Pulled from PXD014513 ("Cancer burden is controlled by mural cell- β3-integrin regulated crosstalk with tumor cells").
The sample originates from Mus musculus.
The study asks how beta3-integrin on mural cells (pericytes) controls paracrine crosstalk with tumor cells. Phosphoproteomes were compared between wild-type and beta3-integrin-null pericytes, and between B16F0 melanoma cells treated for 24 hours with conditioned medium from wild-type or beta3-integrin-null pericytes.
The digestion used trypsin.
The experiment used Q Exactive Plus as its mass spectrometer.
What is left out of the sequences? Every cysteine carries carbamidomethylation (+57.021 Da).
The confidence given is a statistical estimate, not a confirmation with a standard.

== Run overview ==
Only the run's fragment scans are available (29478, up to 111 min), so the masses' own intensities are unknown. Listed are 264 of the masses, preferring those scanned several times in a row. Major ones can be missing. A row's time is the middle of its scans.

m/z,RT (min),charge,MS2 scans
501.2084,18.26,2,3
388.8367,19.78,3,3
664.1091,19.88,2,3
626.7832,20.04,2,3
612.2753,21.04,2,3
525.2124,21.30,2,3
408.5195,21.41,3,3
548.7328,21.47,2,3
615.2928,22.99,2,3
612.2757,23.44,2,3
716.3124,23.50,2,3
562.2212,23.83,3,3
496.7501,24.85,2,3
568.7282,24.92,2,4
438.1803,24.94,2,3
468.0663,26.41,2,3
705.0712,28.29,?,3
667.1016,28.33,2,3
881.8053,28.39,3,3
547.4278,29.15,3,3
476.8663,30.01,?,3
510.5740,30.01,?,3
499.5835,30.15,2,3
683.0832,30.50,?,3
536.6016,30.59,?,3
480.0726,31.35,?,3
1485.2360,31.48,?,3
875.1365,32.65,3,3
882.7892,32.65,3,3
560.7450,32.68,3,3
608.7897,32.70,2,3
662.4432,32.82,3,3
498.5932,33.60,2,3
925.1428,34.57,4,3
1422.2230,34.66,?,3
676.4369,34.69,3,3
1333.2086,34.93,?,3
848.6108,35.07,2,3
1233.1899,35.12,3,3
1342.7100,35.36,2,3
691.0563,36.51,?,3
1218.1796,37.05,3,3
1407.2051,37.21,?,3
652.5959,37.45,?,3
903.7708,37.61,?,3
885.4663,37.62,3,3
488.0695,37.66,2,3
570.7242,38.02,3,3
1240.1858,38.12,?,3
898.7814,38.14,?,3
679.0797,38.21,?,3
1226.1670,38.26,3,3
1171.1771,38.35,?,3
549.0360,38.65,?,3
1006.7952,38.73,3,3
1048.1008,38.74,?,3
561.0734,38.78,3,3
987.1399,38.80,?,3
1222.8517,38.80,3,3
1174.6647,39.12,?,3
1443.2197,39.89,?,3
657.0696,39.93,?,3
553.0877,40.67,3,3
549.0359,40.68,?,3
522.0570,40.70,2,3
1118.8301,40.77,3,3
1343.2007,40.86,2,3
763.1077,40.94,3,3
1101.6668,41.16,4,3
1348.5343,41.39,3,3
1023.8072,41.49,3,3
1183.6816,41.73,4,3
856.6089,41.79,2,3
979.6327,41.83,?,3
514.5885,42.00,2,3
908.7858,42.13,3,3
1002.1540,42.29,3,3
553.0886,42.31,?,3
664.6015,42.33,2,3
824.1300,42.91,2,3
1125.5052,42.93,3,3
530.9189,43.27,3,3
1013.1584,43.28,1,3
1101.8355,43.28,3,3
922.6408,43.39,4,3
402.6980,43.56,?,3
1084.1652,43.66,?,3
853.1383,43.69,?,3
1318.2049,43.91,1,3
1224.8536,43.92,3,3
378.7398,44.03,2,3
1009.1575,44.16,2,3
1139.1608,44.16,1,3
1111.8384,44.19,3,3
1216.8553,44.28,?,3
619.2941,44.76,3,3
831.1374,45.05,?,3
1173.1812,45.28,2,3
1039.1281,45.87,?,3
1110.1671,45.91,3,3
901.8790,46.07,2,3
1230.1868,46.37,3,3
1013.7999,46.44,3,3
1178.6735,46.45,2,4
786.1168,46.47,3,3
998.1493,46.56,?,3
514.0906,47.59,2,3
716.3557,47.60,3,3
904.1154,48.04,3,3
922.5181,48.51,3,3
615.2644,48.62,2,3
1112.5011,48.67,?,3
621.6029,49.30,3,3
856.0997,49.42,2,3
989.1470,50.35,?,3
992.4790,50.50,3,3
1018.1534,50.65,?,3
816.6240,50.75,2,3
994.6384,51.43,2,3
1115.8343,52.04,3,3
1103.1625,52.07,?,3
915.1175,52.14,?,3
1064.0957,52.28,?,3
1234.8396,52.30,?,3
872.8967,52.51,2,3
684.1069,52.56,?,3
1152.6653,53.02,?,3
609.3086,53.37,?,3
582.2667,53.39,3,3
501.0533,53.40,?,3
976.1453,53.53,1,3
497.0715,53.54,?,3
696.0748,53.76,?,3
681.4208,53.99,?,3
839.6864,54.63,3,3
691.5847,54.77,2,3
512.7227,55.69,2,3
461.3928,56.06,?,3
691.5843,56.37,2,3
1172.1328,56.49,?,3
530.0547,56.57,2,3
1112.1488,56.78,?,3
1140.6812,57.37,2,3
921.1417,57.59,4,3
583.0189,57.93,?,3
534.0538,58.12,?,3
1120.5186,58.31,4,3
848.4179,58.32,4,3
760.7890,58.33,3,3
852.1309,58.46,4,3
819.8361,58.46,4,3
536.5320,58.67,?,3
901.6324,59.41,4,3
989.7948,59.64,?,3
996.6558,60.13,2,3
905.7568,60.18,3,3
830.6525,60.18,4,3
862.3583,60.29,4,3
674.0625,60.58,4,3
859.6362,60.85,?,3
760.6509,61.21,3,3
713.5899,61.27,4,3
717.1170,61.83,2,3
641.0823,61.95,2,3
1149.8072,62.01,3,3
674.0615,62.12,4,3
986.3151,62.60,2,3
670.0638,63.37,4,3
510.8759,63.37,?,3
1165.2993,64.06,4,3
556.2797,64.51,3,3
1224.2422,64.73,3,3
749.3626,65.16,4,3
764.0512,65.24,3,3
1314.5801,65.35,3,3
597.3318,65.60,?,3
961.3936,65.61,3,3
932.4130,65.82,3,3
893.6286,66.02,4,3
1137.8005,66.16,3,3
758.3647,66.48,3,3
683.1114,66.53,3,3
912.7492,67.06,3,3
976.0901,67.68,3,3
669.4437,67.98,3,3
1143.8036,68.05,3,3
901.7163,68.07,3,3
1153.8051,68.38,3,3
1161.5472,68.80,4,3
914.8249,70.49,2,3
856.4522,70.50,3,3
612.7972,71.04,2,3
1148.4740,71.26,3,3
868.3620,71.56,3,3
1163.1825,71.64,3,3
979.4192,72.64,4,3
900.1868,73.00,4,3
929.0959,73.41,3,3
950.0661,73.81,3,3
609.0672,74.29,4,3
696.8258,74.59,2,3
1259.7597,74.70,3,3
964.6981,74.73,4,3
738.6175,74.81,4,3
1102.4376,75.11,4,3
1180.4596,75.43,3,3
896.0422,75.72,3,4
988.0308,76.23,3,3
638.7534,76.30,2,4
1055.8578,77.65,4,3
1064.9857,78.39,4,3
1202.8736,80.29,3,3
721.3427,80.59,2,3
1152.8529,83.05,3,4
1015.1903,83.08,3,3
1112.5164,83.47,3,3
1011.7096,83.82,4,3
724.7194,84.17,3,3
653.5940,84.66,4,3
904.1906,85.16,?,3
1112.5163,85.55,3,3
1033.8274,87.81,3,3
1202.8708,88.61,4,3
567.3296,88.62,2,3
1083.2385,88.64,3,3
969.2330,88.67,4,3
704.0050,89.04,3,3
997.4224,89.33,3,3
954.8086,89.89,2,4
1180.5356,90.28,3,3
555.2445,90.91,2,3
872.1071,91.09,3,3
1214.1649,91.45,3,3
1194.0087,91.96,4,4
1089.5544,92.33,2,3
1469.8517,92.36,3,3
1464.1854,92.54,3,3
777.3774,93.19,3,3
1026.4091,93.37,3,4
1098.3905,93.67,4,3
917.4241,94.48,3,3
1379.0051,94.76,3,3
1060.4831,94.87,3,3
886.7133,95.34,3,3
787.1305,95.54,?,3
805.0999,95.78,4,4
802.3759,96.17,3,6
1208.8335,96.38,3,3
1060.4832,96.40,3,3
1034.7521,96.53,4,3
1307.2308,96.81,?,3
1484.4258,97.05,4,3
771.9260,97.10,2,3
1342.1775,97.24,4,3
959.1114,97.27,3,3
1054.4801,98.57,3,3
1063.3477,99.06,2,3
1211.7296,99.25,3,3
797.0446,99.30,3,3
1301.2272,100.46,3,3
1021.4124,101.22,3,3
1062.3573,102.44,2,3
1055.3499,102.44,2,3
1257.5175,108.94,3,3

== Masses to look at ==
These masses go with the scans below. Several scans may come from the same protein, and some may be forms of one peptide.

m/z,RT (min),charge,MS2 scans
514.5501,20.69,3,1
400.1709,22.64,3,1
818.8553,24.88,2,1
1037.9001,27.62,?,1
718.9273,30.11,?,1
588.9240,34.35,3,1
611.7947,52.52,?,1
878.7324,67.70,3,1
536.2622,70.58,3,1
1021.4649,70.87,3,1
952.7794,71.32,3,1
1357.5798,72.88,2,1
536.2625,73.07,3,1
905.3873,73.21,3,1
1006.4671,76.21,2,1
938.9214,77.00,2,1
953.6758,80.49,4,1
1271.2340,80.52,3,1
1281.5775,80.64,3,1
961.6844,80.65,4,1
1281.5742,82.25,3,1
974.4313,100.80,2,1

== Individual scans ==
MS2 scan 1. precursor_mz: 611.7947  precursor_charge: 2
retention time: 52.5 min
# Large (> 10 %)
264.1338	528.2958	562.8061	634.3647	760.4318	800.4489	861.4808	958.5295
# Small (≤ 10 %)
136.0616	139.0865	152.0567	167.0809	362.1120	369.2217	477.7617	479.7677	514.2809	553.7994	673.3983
Assignments:
y6 673.3983
y7 760.4318
y8 861.4808
y9 958.5295
y9++ 479.7677
y10++ 528.2958
b3 362.1120
b2-H3PO4 167.0809
b3-H3PO4 264.1338
p-H3PO4++ 562.8061
Likeliest peptide: S(+79.97)PPTSGLQSLR [confident, 99%]

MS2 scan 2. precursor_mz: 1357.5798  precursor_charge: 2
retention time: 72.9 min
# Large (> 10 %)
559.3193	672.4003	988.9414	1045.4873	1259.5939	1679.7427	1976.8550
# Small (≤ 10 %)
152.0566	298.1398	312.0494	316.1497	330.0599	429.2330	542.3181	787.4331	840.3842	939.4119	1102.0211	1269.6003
Assignments:
y5 559.3193
y6 672.4003
y7 787.4331
y11 1269.6003
b3 316.1497
b4 429.2330
b5 542.3181
y15-H3PO4 1679.7427
y15-H3PO4++ 840.3842
b3-H2O 298.1398
Likeliest peptide: DTVIIVS(+79.97)EPS(+79.97)EDEESHDLPSVTR [fairly confident, 85%]

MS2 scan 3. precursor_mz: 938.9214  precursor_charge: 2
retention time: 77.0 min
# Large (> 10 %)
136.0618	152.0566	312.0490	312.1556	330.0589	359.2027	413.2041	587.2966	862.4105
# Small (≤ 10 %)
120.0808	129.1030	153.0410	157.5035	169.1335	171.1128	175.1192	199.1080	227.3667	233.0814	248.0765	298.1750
Assignments:
y1 175.1192
y3 359.2027
b2 199.1080
b3 298.1750
b4 413.2041
y8-H3PO4 862.4105
a2 171.1128
internal PVD 312.1556
Likeliest peptide: TPVDYIDLPYSSS(+79.97)PSR [leaning, 65%] or TPVDYIDLPYS(+79.97)SSPSR [doubtful, 15%] or TPVDYIDLPYSS(+79.97)SPSR [doubtful, 10%]

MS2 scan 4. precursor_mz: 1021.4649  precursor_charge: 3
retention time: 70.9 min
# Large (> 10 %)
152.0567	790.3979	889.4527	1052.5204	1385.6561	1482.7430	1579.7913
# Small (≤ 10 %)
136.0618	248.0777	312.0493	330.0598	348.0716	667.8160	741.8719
Assignments:
y8 889.4527
y9 1052.5204
y13 1482.7430
y13++ 741.8719
y14 1579.7913
y14++ 790.3979
Likeliest peptide: MSSAVS(+79.97)PTPDITSEPPGYIYSSNFHAVK [doubtful, 30%] or MSSAVSPT(+79.97)PDITSEPPGYIYSSNFHAVK [doubtful, 10%] or MS(+79.97)SAVSPTPDITSEPPGYIYSSNFHAVK [doubtful, 5%] or MSS(+79.97)AVSPTPDITSEPPGYIYSSNFHAVK [doubtful, 5%]

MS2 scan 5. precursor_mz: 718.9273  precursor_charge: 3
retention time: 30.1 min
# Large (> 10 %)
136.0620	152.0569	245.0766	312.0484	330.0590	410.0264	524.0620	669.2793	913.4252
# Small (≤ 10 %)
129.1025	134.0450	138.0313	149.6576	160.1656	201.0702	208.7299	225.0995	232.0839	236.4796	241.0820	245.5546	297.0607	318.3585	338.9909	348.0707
Assignments:
y1 134.0450
b8 913.4252
y2-H2O 245.0766
Likeliest peptide: KPAQETEETS(+79.97)SQES(+79.97)AEED [doubtful, 15%] or KPAQETEETSS(+79.97)QES(+79.97)AEED [doubtful, 15%] or KPAQETEETS(+79.97)S(+79.97)QESAEED [doubtful, 10%] or KPAQETEET(+79.97)SSQES(+79.97)AEED [doubtful, 5%]

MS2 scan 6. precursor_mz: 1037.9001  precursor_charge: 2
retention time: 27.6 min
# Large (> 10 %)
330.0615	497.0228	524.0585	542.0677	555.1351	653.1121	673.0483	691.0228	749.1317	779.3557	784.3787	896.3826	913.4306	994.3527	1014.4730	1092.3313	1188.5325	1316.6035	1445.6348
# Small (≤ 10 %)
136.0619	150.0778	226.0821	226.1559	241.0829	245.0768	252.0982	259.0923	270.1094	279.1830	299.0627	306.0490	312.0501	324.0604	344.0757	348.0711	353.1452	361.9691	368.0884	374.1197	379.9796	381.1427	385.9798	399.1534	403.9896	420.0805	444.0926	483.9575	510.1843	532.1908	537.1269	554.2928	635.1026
Assignments:
b2 226.1559
b5 554.2928
b7 784.3787
b8 913.4306
b9 1014.4730
b11 1188.5325
b12 1316.6035
b13 1445.6348
y2-H2O 245.0768
y3-H2O 374.1197
y5-H3PO4 532.1908
b3-H2O 279.1830
b8-NH3 896.3826
internal EE-H2O 241.0829
internal EE 259.0923
Likeliest peptide: KPAQETEETSSQES(+79.97)AEED [fairly confident, 90%]

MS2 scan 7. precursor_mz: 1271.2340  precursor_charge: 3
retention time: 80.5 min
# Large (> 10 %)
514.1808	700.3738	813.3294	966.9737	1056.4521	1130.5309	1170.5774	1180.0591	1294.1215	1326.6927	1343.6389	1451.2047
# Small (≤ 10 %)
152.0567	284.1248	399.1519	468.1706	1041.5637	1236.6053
Assignments:
y6 700.3738
y9 1041.5637
y12 1326.6927
y17++ 966.9737
b3 284.1248
b8 813.3294
y20-H3PO4++ 1130.5309
y21-H3PO4++ 1180.0591
y22-H3PO4++ 1236.6053
y23-H3PO4++ 1294.1215
y24-H3PO4++ 1343.6389
y27-H3PO4++ 1451.2047
internal DPGE 399.1519
internal PGEDD 514.1808
Likeliest peptide: ADPGEDDLGGTVDIVES(+79.97)EPENEHGVELLDPNNSIR [fairly confident, 90%]

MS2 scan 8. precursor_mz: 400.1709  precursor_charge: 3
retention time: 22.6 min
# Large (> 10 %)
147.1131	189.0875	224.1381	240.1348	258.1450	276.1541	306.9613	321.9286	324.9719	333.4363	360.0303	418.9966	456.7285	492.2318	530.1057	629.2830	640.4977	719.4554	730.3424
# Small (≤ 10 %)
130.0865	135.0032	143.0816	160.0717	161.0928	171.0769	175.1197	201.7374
Assignments:
y1 147.1131
y2 276.1541
y4 492.2318
y5 629.2830
y6 730.3424
b2 189.0875
y1-NH3 130.0865
y2-H2O 258.1450
y8-H3PO4++ 456.7285
b2-H2O 171.0769
a2 161.0928
Likeliest peptide: TSS(+79.97)LTHSEEK [fairly confident, 90%] or TS(+79.97)SLTHSEEK [doubtful, 5%]

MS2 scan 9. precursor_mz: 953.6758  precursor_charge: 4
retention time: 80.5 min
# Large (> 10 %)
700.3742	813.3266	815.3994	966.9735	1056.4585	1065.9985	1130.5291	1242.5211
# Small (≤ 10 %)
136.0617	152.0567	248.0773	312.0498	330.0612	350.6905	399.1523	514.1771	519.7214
Same neutral mass as scan 7, at another charge and at about the same time. Recurring here: scan 7's b8, y6 and y17++.
Assignments:
y6 700.3742
y6++ 350.6905
y7 815.3994
y17++ 966.9735
b8 813.3266
b13 1242.5211
y19-H3PO4++ 1065.9985
y20-H3PO4++ 1130.5291
internal DPGE 399.1523
internal PGEDD 514.1771
Likeliest peptide: ADPGEDDLGGTVDIVES(+79.97)EPENEHGVELLDPNNSIR [tentative, 60%]

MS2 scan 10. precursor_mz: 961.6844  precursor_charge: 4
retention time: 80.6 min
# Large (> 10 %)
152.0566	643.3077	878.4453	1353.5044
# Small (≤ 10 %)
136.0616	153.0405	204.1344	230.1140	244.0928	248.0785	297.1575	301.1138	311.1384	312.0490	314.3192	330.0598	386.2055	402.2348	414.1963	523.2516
Assignments:
y2 204.1344
y4 402.2348
y12 1353.5044
b2 244.0928
b3 301.1138
b4 414.1963
b6 643.3077
a4 386.2055
internal TQ 230.1140
Likeliest peptide: NEGITQPLPDSPKPMGTDQAIDALSSDFTCSS(+79.97)PTGK at M+1 [doubtful, 25%] or NEGITQPLPDS(+79.97)PKPMGTDQAIDALSSDFTCSSPTGK at M+1 [doubtful, 15%] or NEGITQPLPDSPKPMGTDQAIDALSSDFTCS(+79.97)SPTGK at M+1 [doubtful, 5%] or NEGITQPLPDSPKPMGTDQAIDALSS(+79.97)DFTCSSPTGK at M+1 [doubtful, 5%]

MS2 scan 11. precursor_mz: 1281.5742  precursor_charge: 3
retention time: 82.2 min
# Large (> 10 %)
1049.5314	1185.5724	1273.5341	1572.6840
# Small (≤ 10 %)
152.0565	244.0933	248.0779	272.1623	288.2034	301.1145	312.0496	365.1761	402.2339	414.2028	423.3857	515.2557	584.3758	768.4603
Assignments:
y4 402.2339
y12 1273.5341
y15 1572.6840
b2 244.0933
b3 301.1145
b4 414.2028
b5 515.2557
internal GIT 272.1623
Likeliest peptide: NEGITQPLPDS(+79.97)PKPMGTDQAIDALSSDFTCSSPTGK [tentative, 50%] or NEGITQPLPDSPKPMGT(+79.97)DQAIDALSSDFTCSSPTGK [doubtful, 5%]

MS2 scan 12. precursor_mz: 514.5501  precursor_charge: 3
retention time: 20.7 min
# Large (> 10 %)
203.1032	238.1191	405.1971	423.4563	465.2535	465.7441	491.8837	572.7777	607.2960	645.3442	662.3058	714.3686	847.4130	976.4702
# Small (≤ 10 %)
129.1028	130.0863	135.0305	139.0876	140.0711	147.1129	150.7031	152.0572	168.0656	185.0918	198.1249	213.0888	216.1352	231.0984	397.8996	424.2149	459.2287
Assignments:
y1 147.1129
y3 405.1971
y3++ 203.1032
y5 662.3058
y7 847.4130
y7++ 424.2149
y8 976.4702
y10++ 572.7777
b2 231.0984
y1-H2O 129.1028
y1-NH3 130.0863
y11-H3PO4++ 607.2960
b2-H2O 213.0888
Likeliest peptide: TES(+79.97)PAEGKEQEEK [confident, 99%]

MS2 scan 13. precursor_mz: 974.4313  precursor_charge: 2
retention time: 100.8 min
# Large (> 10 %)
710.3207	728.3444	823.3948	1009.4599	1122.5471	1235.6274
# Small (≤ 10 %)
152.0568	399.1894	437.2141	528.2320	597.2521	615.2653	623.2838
Assignments:
y3 437.2141
y5 623.2838
y6 710.3207
y7 823.3948
y9 1009.4599
y10 1122.5471
y11 1235.6274
b4-H3PO4 399.1894
b6-H3PO4 615.2653
b7-H3PO4 728.3444
Likeliest peptide: S(+79.97)LSESELIGELSADFDR [tentative, 40%] or SLS(+79.97)ESELIGELSADFDR [doubtful, 35%] or SLSES(+79.97)ELIGELSADFDR [doubtful, 20%]

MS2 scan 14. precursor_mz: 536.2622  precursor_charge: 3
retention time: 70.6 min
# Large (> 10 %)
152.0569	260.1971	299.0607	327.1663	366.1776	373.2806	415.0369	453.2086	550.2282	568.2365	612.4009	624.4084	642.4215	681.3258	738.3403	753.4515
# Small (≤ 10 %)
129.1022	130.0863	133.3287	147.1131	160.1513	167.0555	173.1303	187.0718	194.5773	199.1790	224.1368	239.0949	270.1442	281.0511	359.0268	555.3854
Assignments:
y1 147.1131
y2 260.1971
y3 373.2806
b3 366.1776
b4 453.2086
b5 568.2365
b6 681.3258
b7 738.3403
y1-H2O 129.1022
y1-NH3 130.0863
y5-H3PO4 555.3854
y6-H3PO4 642.4215
b5-H2O 550.2282
internal GE 187.0718
Likeliest peptide: DLHSDLGESS(+79.97)LILK [fairly confident, 90%] or DLHSDLGES(+79.97)SLILK [doubtful, 10%]

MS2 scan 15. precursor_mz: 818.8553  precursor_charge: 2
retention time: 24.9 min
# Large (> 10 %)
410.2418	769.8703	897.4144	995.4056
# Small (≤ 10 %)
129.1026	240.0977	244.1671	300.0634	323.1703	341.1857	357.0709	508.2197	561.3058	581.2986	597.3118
Assignments:
y2 244.1671
y4 508.2197
y8 995.4056
y1-H2O 129.1026
y4-H3PO4 410.2418
y8-H3PO4 897.4144
p-H3PO4++ 769.8703
Likeliest peptide: KQQQEPTCEPS(+79.97)PK [fairly confident, 90%]

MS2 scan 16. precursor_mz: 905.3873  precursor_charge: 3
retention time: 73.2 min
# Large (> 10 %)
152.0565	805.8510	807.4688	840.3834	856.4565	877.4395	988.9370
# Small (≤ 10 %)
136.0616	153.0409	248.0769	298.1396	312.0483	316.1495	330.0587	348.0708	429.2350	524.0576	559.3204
Assignments:
y5 559.3204
b3 316.1495
b4 429.2350
y15-H3PO4++ 840.3834
b3-H2O 298.1396
Likeliest peptide: DTVIIVS(+79.97)EPSEDEES(+79.97)HDLPSVTR [doubtful, 35%] or DTVIIVS(+79.97)EPS(+79.97)EDEESHDLPSVTR [doubtful, 20%]

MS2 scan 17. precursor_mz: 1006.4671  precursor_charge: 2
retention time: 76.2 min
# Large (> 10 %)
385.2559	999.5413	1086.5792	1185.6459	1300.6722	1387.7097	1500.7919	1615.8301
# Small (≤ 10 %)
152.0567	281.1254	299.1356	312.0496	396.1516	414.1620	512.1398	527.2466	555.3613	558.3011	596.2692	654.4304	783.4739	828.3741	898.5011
Assignments:
y3 385.2559
y5 555.3613
y6 654.4304
y7 783.4739
y8 898.5011
y9 999.5413
y10 1086.5792
y11 1185.6459
y12 1300.6722
y13 1387.7097
y14 1500.7919
y15 1615.8301
b4 512.1398
b3-H3PO4 299.1356
b4-H3PO4 414.1620
b5-H3PO4 527.2466
b8-H3PO4 828.3741
Likeliest peptide: S(+79.97)TQDLSDVSTDEVGIPLR [leaning, 80%] or ST(+79.97)QDLSDVSTDEVGIPLR [doubtful, 15%]

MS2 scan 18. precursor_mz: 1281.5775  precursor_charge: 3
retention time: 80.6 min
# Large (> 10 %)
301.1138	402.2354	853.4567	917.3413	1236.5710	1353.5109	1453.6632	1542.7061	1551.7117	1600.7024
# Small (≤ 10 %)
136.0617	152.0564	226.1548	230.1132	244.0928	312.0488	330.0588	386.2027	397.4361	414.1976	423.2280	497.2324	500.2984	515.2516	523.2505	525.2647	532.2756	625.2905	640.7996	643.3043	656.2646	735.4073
Assignments:
y4 402.2354
y6 656.2646
y8 917.3413
y12 1353.5109
y30++ 1600.7024
b2 244.0928
b3 301.1138
b4 414.1976
b5 515.2516
b6 643.3043
y30-H3PO4++ 1551.7117
b5-H2O 497.2324
b6-H2O 625.2905
a4 386.2027
internal PK 226.1548
internal TQ 230.1132
internal PDSPK 525.2647
Likeliest peptide: NEGITQPLPDSPKPMGTDQAIDALSSDFTCSS(+79.97)PTGK [leaning, 70%] or NEGITQPLPDSPKPMGTDQAIDALSSDFTCS(+79.97)SPTGK [doubtful, 20%]

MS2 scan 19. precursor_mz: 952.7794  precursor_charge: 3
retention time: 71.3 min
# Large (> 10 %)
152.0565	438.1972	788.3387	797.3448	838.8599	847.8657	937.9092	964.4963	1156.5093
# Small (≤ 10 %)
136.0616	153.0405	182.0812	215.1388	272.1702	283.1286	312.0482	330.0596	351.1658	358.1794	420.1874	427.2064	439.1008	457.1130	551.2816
Assignments:
y1 182.0812
y2 283.1286
y9 964.4963
b3 358.1794
b15++ 797.3448
b16++ 847.8657
b4-H3PO4 427.2064
b15-H2O++ 788.3387
b16-H2O++ 838.8599
b18-H2O++ 937.9092
internal LT 215.1388
Likeliest peptide: RSNS(+79.97)SGNLHMSGLTATPTPPSSSIITY [doubtful, 30%] or RSNSSGNLHMS(+79.97)GLTATPTPPSSSIITY [doubtful, 20%] or RSNSS(+79.97)GNLHMSGLTATPTPPSSSIITY [doubtful, 15%] or RSNSSGNLHMSGLT(+79.97)ATPTPPSSSIITY [doubtful, 10%]

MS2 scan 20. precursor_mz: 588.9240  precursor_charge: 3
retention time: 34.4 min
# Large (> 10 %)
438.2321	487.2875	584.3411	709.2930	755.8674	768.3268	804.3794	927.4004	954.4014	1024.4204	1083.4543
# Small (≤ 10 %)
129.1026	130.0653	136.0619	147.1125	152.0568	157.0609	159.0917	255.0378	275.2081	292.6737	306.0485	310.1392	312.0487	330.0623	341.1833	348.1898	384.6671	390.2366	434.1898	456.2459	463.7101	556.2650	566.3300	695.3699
Assignments:
y1 147.1125
y2 275.2081
y3 390.2366
y4 487.2875
y5 584.3411
y5++ 292.6737
y12++ 755.8674
b2 255.0378
y1-H2O 129.1026
y5-H2O 566.3300
y6-H2O 695.3699
y6-H2O++ 348.1898
b2-H3PO4 157.0609
b7-H3PO4 768.3268
b7-H3PO4++ 384.6671
b8-H3PO4 954.4014
b9-H3PO4 1083.4543
p-H3PO4+++ 556.2650
internal PPD 310.1392
internal PDK 341.1833
internal PPDK 438.2321
imm W 159.0917
Likeliest peptide: SS(+79.97)PERNDWEPPDKK [leaning, 70%] or S(+79.97)SPERNDWEPPDKK [doubtful, 30%]

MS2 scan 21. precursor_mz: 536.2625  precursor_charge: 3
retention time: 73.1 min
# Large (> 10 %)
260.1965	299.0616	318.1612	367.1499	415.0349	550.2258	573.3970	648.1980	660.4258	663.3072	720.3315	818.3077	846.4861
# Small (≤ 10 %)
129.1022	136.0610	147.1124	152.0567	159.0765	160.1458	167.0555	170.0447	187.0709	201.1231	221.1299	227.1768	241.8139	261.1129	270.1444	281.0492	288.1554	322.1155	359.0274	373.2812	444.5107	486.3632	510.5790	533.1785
The same precursor as scan 14, but 2 min later. A modification may sit on another residue here, which would move the fragments between the two sites. Recurring here: that scan's y1, y2 and y3.
Assignments:
y1 147.1124
y2 260.1965
y3 373.2812
y4 486.3632
y5 573.3970
y6 660.4258
y8 846.4861
b4 533.1785
b5 648.1980
b7 818.3077
y1-H2O 129.1022
b5-H3PO4 550.2258
b6-H3PO4 663.3072
b7-H3PO4 720.3315
a2 201.1231
internal GE-CO 159.0765
internal GE 187.0709
internal LI 227.1768
internal SSL-H2O 270.1444
internal SSL 288.1554
Likeliest peptide: DLHS(+79.97)DLGESSLILK [confident, 99%]

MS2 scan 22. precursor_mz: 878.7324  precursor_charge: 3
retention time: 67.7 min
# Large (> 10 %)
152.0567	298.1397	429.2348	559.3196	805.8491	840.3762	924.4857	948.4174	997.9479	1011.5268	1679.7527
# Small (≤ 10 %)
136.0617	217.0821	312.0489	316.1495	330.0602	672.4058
Against scan 2, this peptide measures about 79.97 Da lighter. Shared peaks include scan 2's b3, b4, y5 and y6.
Assignments:
y5 559.3196
y6 672.4058
y8 924.4857
y9 1011.5268
b2 217.0821
b3 316.1495
b4 429.2348
y15-H3PO4 1679.7527
y15-H3PO4++ 840.3762
y17-H3PO4++ 948.4174
y18-H3PO4++ 997.9479
b3-H2O 298.1397
Likeliest peptide: DTVIIVSEPS(+79.97)EDEESHDLPSVTR [fairly confident, 85%]

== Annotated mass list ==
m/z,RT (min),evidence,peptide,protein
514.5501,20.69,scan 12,TES(+79.97)PAEGKEQEEK,Matr3
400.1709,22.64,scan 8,TSS(+79.97)LTHSEEK (site uncertain),Ranbp3
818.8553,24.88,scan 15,KQQQEPTCEPS(+79.97)PK,Hmga2
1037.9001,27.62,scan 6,KPAQETEETSSQES(+79.97)AEED,Hmga2
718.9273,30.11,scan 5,KPAQETEETS(+79.97)SQES(+79.97)AEED (only a guess),"Hmga2, if the peptide is right"
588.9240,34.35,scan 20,SS(+79.97)PERNDWEPPDKK (site uncertain),Sorbs1
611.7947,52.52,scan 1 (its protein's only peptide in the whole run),S(+79.97)PPTSGLQSLR,Fosl2 (rests on one peptide)
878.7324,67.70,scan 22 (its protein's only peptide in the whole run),DTVIIVSEPS(+79.97)EDEESHDLPSVTR,Smarcad1 (rests on one peptide)
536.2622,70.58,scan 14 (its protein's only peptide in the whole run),DLHSDLGESS(+79.97)LILK (site uncertain),Acvrl1 (rests on one peptide)
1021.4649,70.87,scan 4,MSSAVS(+79.97)PTPDITSEPPGYIYSSNFHAVK (only a guess),"a variant or close relative of Sorbs1, if the peptide is right"
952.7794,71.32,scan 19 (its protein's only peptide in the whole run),RSNS(+79.97)SGNLHMSGLTATPTPPSSSIITY (only a guess),"Tlk1, if the peptide is right (rests on one peptide)"
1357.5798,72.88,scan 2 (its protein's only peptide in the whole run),DTVIIVS(+79.97)EPS(+79.97)EDEESHDLPSVTR,Smarcad1 (rests on one peptide)
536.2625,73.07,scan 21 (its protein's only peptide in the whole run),DLHS(+79.97)DLGESSLILK,Acvrl1 (rests on one peptide)
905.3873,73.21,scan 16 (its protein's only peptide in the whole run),DTVIIVS(+79.97)EPSEDEES(+79.97)HDLPSVTR (only a guess),"Smarcad1, if the peptide is right (rests on one peptide)"
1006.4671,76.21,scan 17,S(+79.97)TQDLSDVSTDEVGIPLR (site uncertain),Sorbs1
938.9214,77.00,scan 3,TPVDYIDLPYSSS(+79.97)PSR (site uncertain),Sorbs1
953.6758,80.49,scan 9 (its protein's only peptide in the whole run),ADPGEDDLGGTVDIVES(+79.97)EPENEHGVELLDPNNSIR (uncertain),"Zfx, if the peptide is right (rests on one peptide)"
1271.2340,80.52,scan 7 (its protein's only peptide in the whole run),ADPGEDDLGGTVDIVES(+79.97)EPENEHGVELLDPNNSIR,Zfx (rests on one peptide)
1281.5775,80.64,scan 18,NEGITQPLPDSPKPMGTDQAIDALSSDFTCSS(+79.97)PTGK (site uncertain),Cast
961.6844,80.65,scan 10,NEGITQPLPDSPKPMGTDQAIDALSSDFTCSS(+79.97)PTGK at M+1 (only a guess),"Cast, if the peptide is right"
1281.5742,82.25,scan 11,NEGITQPLPDS(+79.97)PKPMGTDQAIDALSSDFTCSSPTGK (only a guess),"Cast, if the peptide is right"
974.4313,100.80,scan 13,S(+79.97)LSESELIGELSADFDR (site uncertain),Cast

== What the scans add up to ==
- Scans 3, 17 and 20: 3 peptides of Sorbin and SH3 domain containing 1 (Sorbs1, A0A286YCI8). These scans cover residues 204-221, 298-311 and 1189-1204 of its 1290 residues. Scan 4 may belong here too.
- Scans 6 and 15: 2 peptides of High mobility group protein HMGI-C (Hmga2, P52927). These scans cover residues 34-46 and 91-108 of its 108 residues. Scan 5 may belong here too.
- Scans 13 and 18: 2 peptides of Calpastatin (Cast, P51125). These scans cover residues 293-328 and 442-458 of its 788 residues. Scans 10 and 11 may belong here too.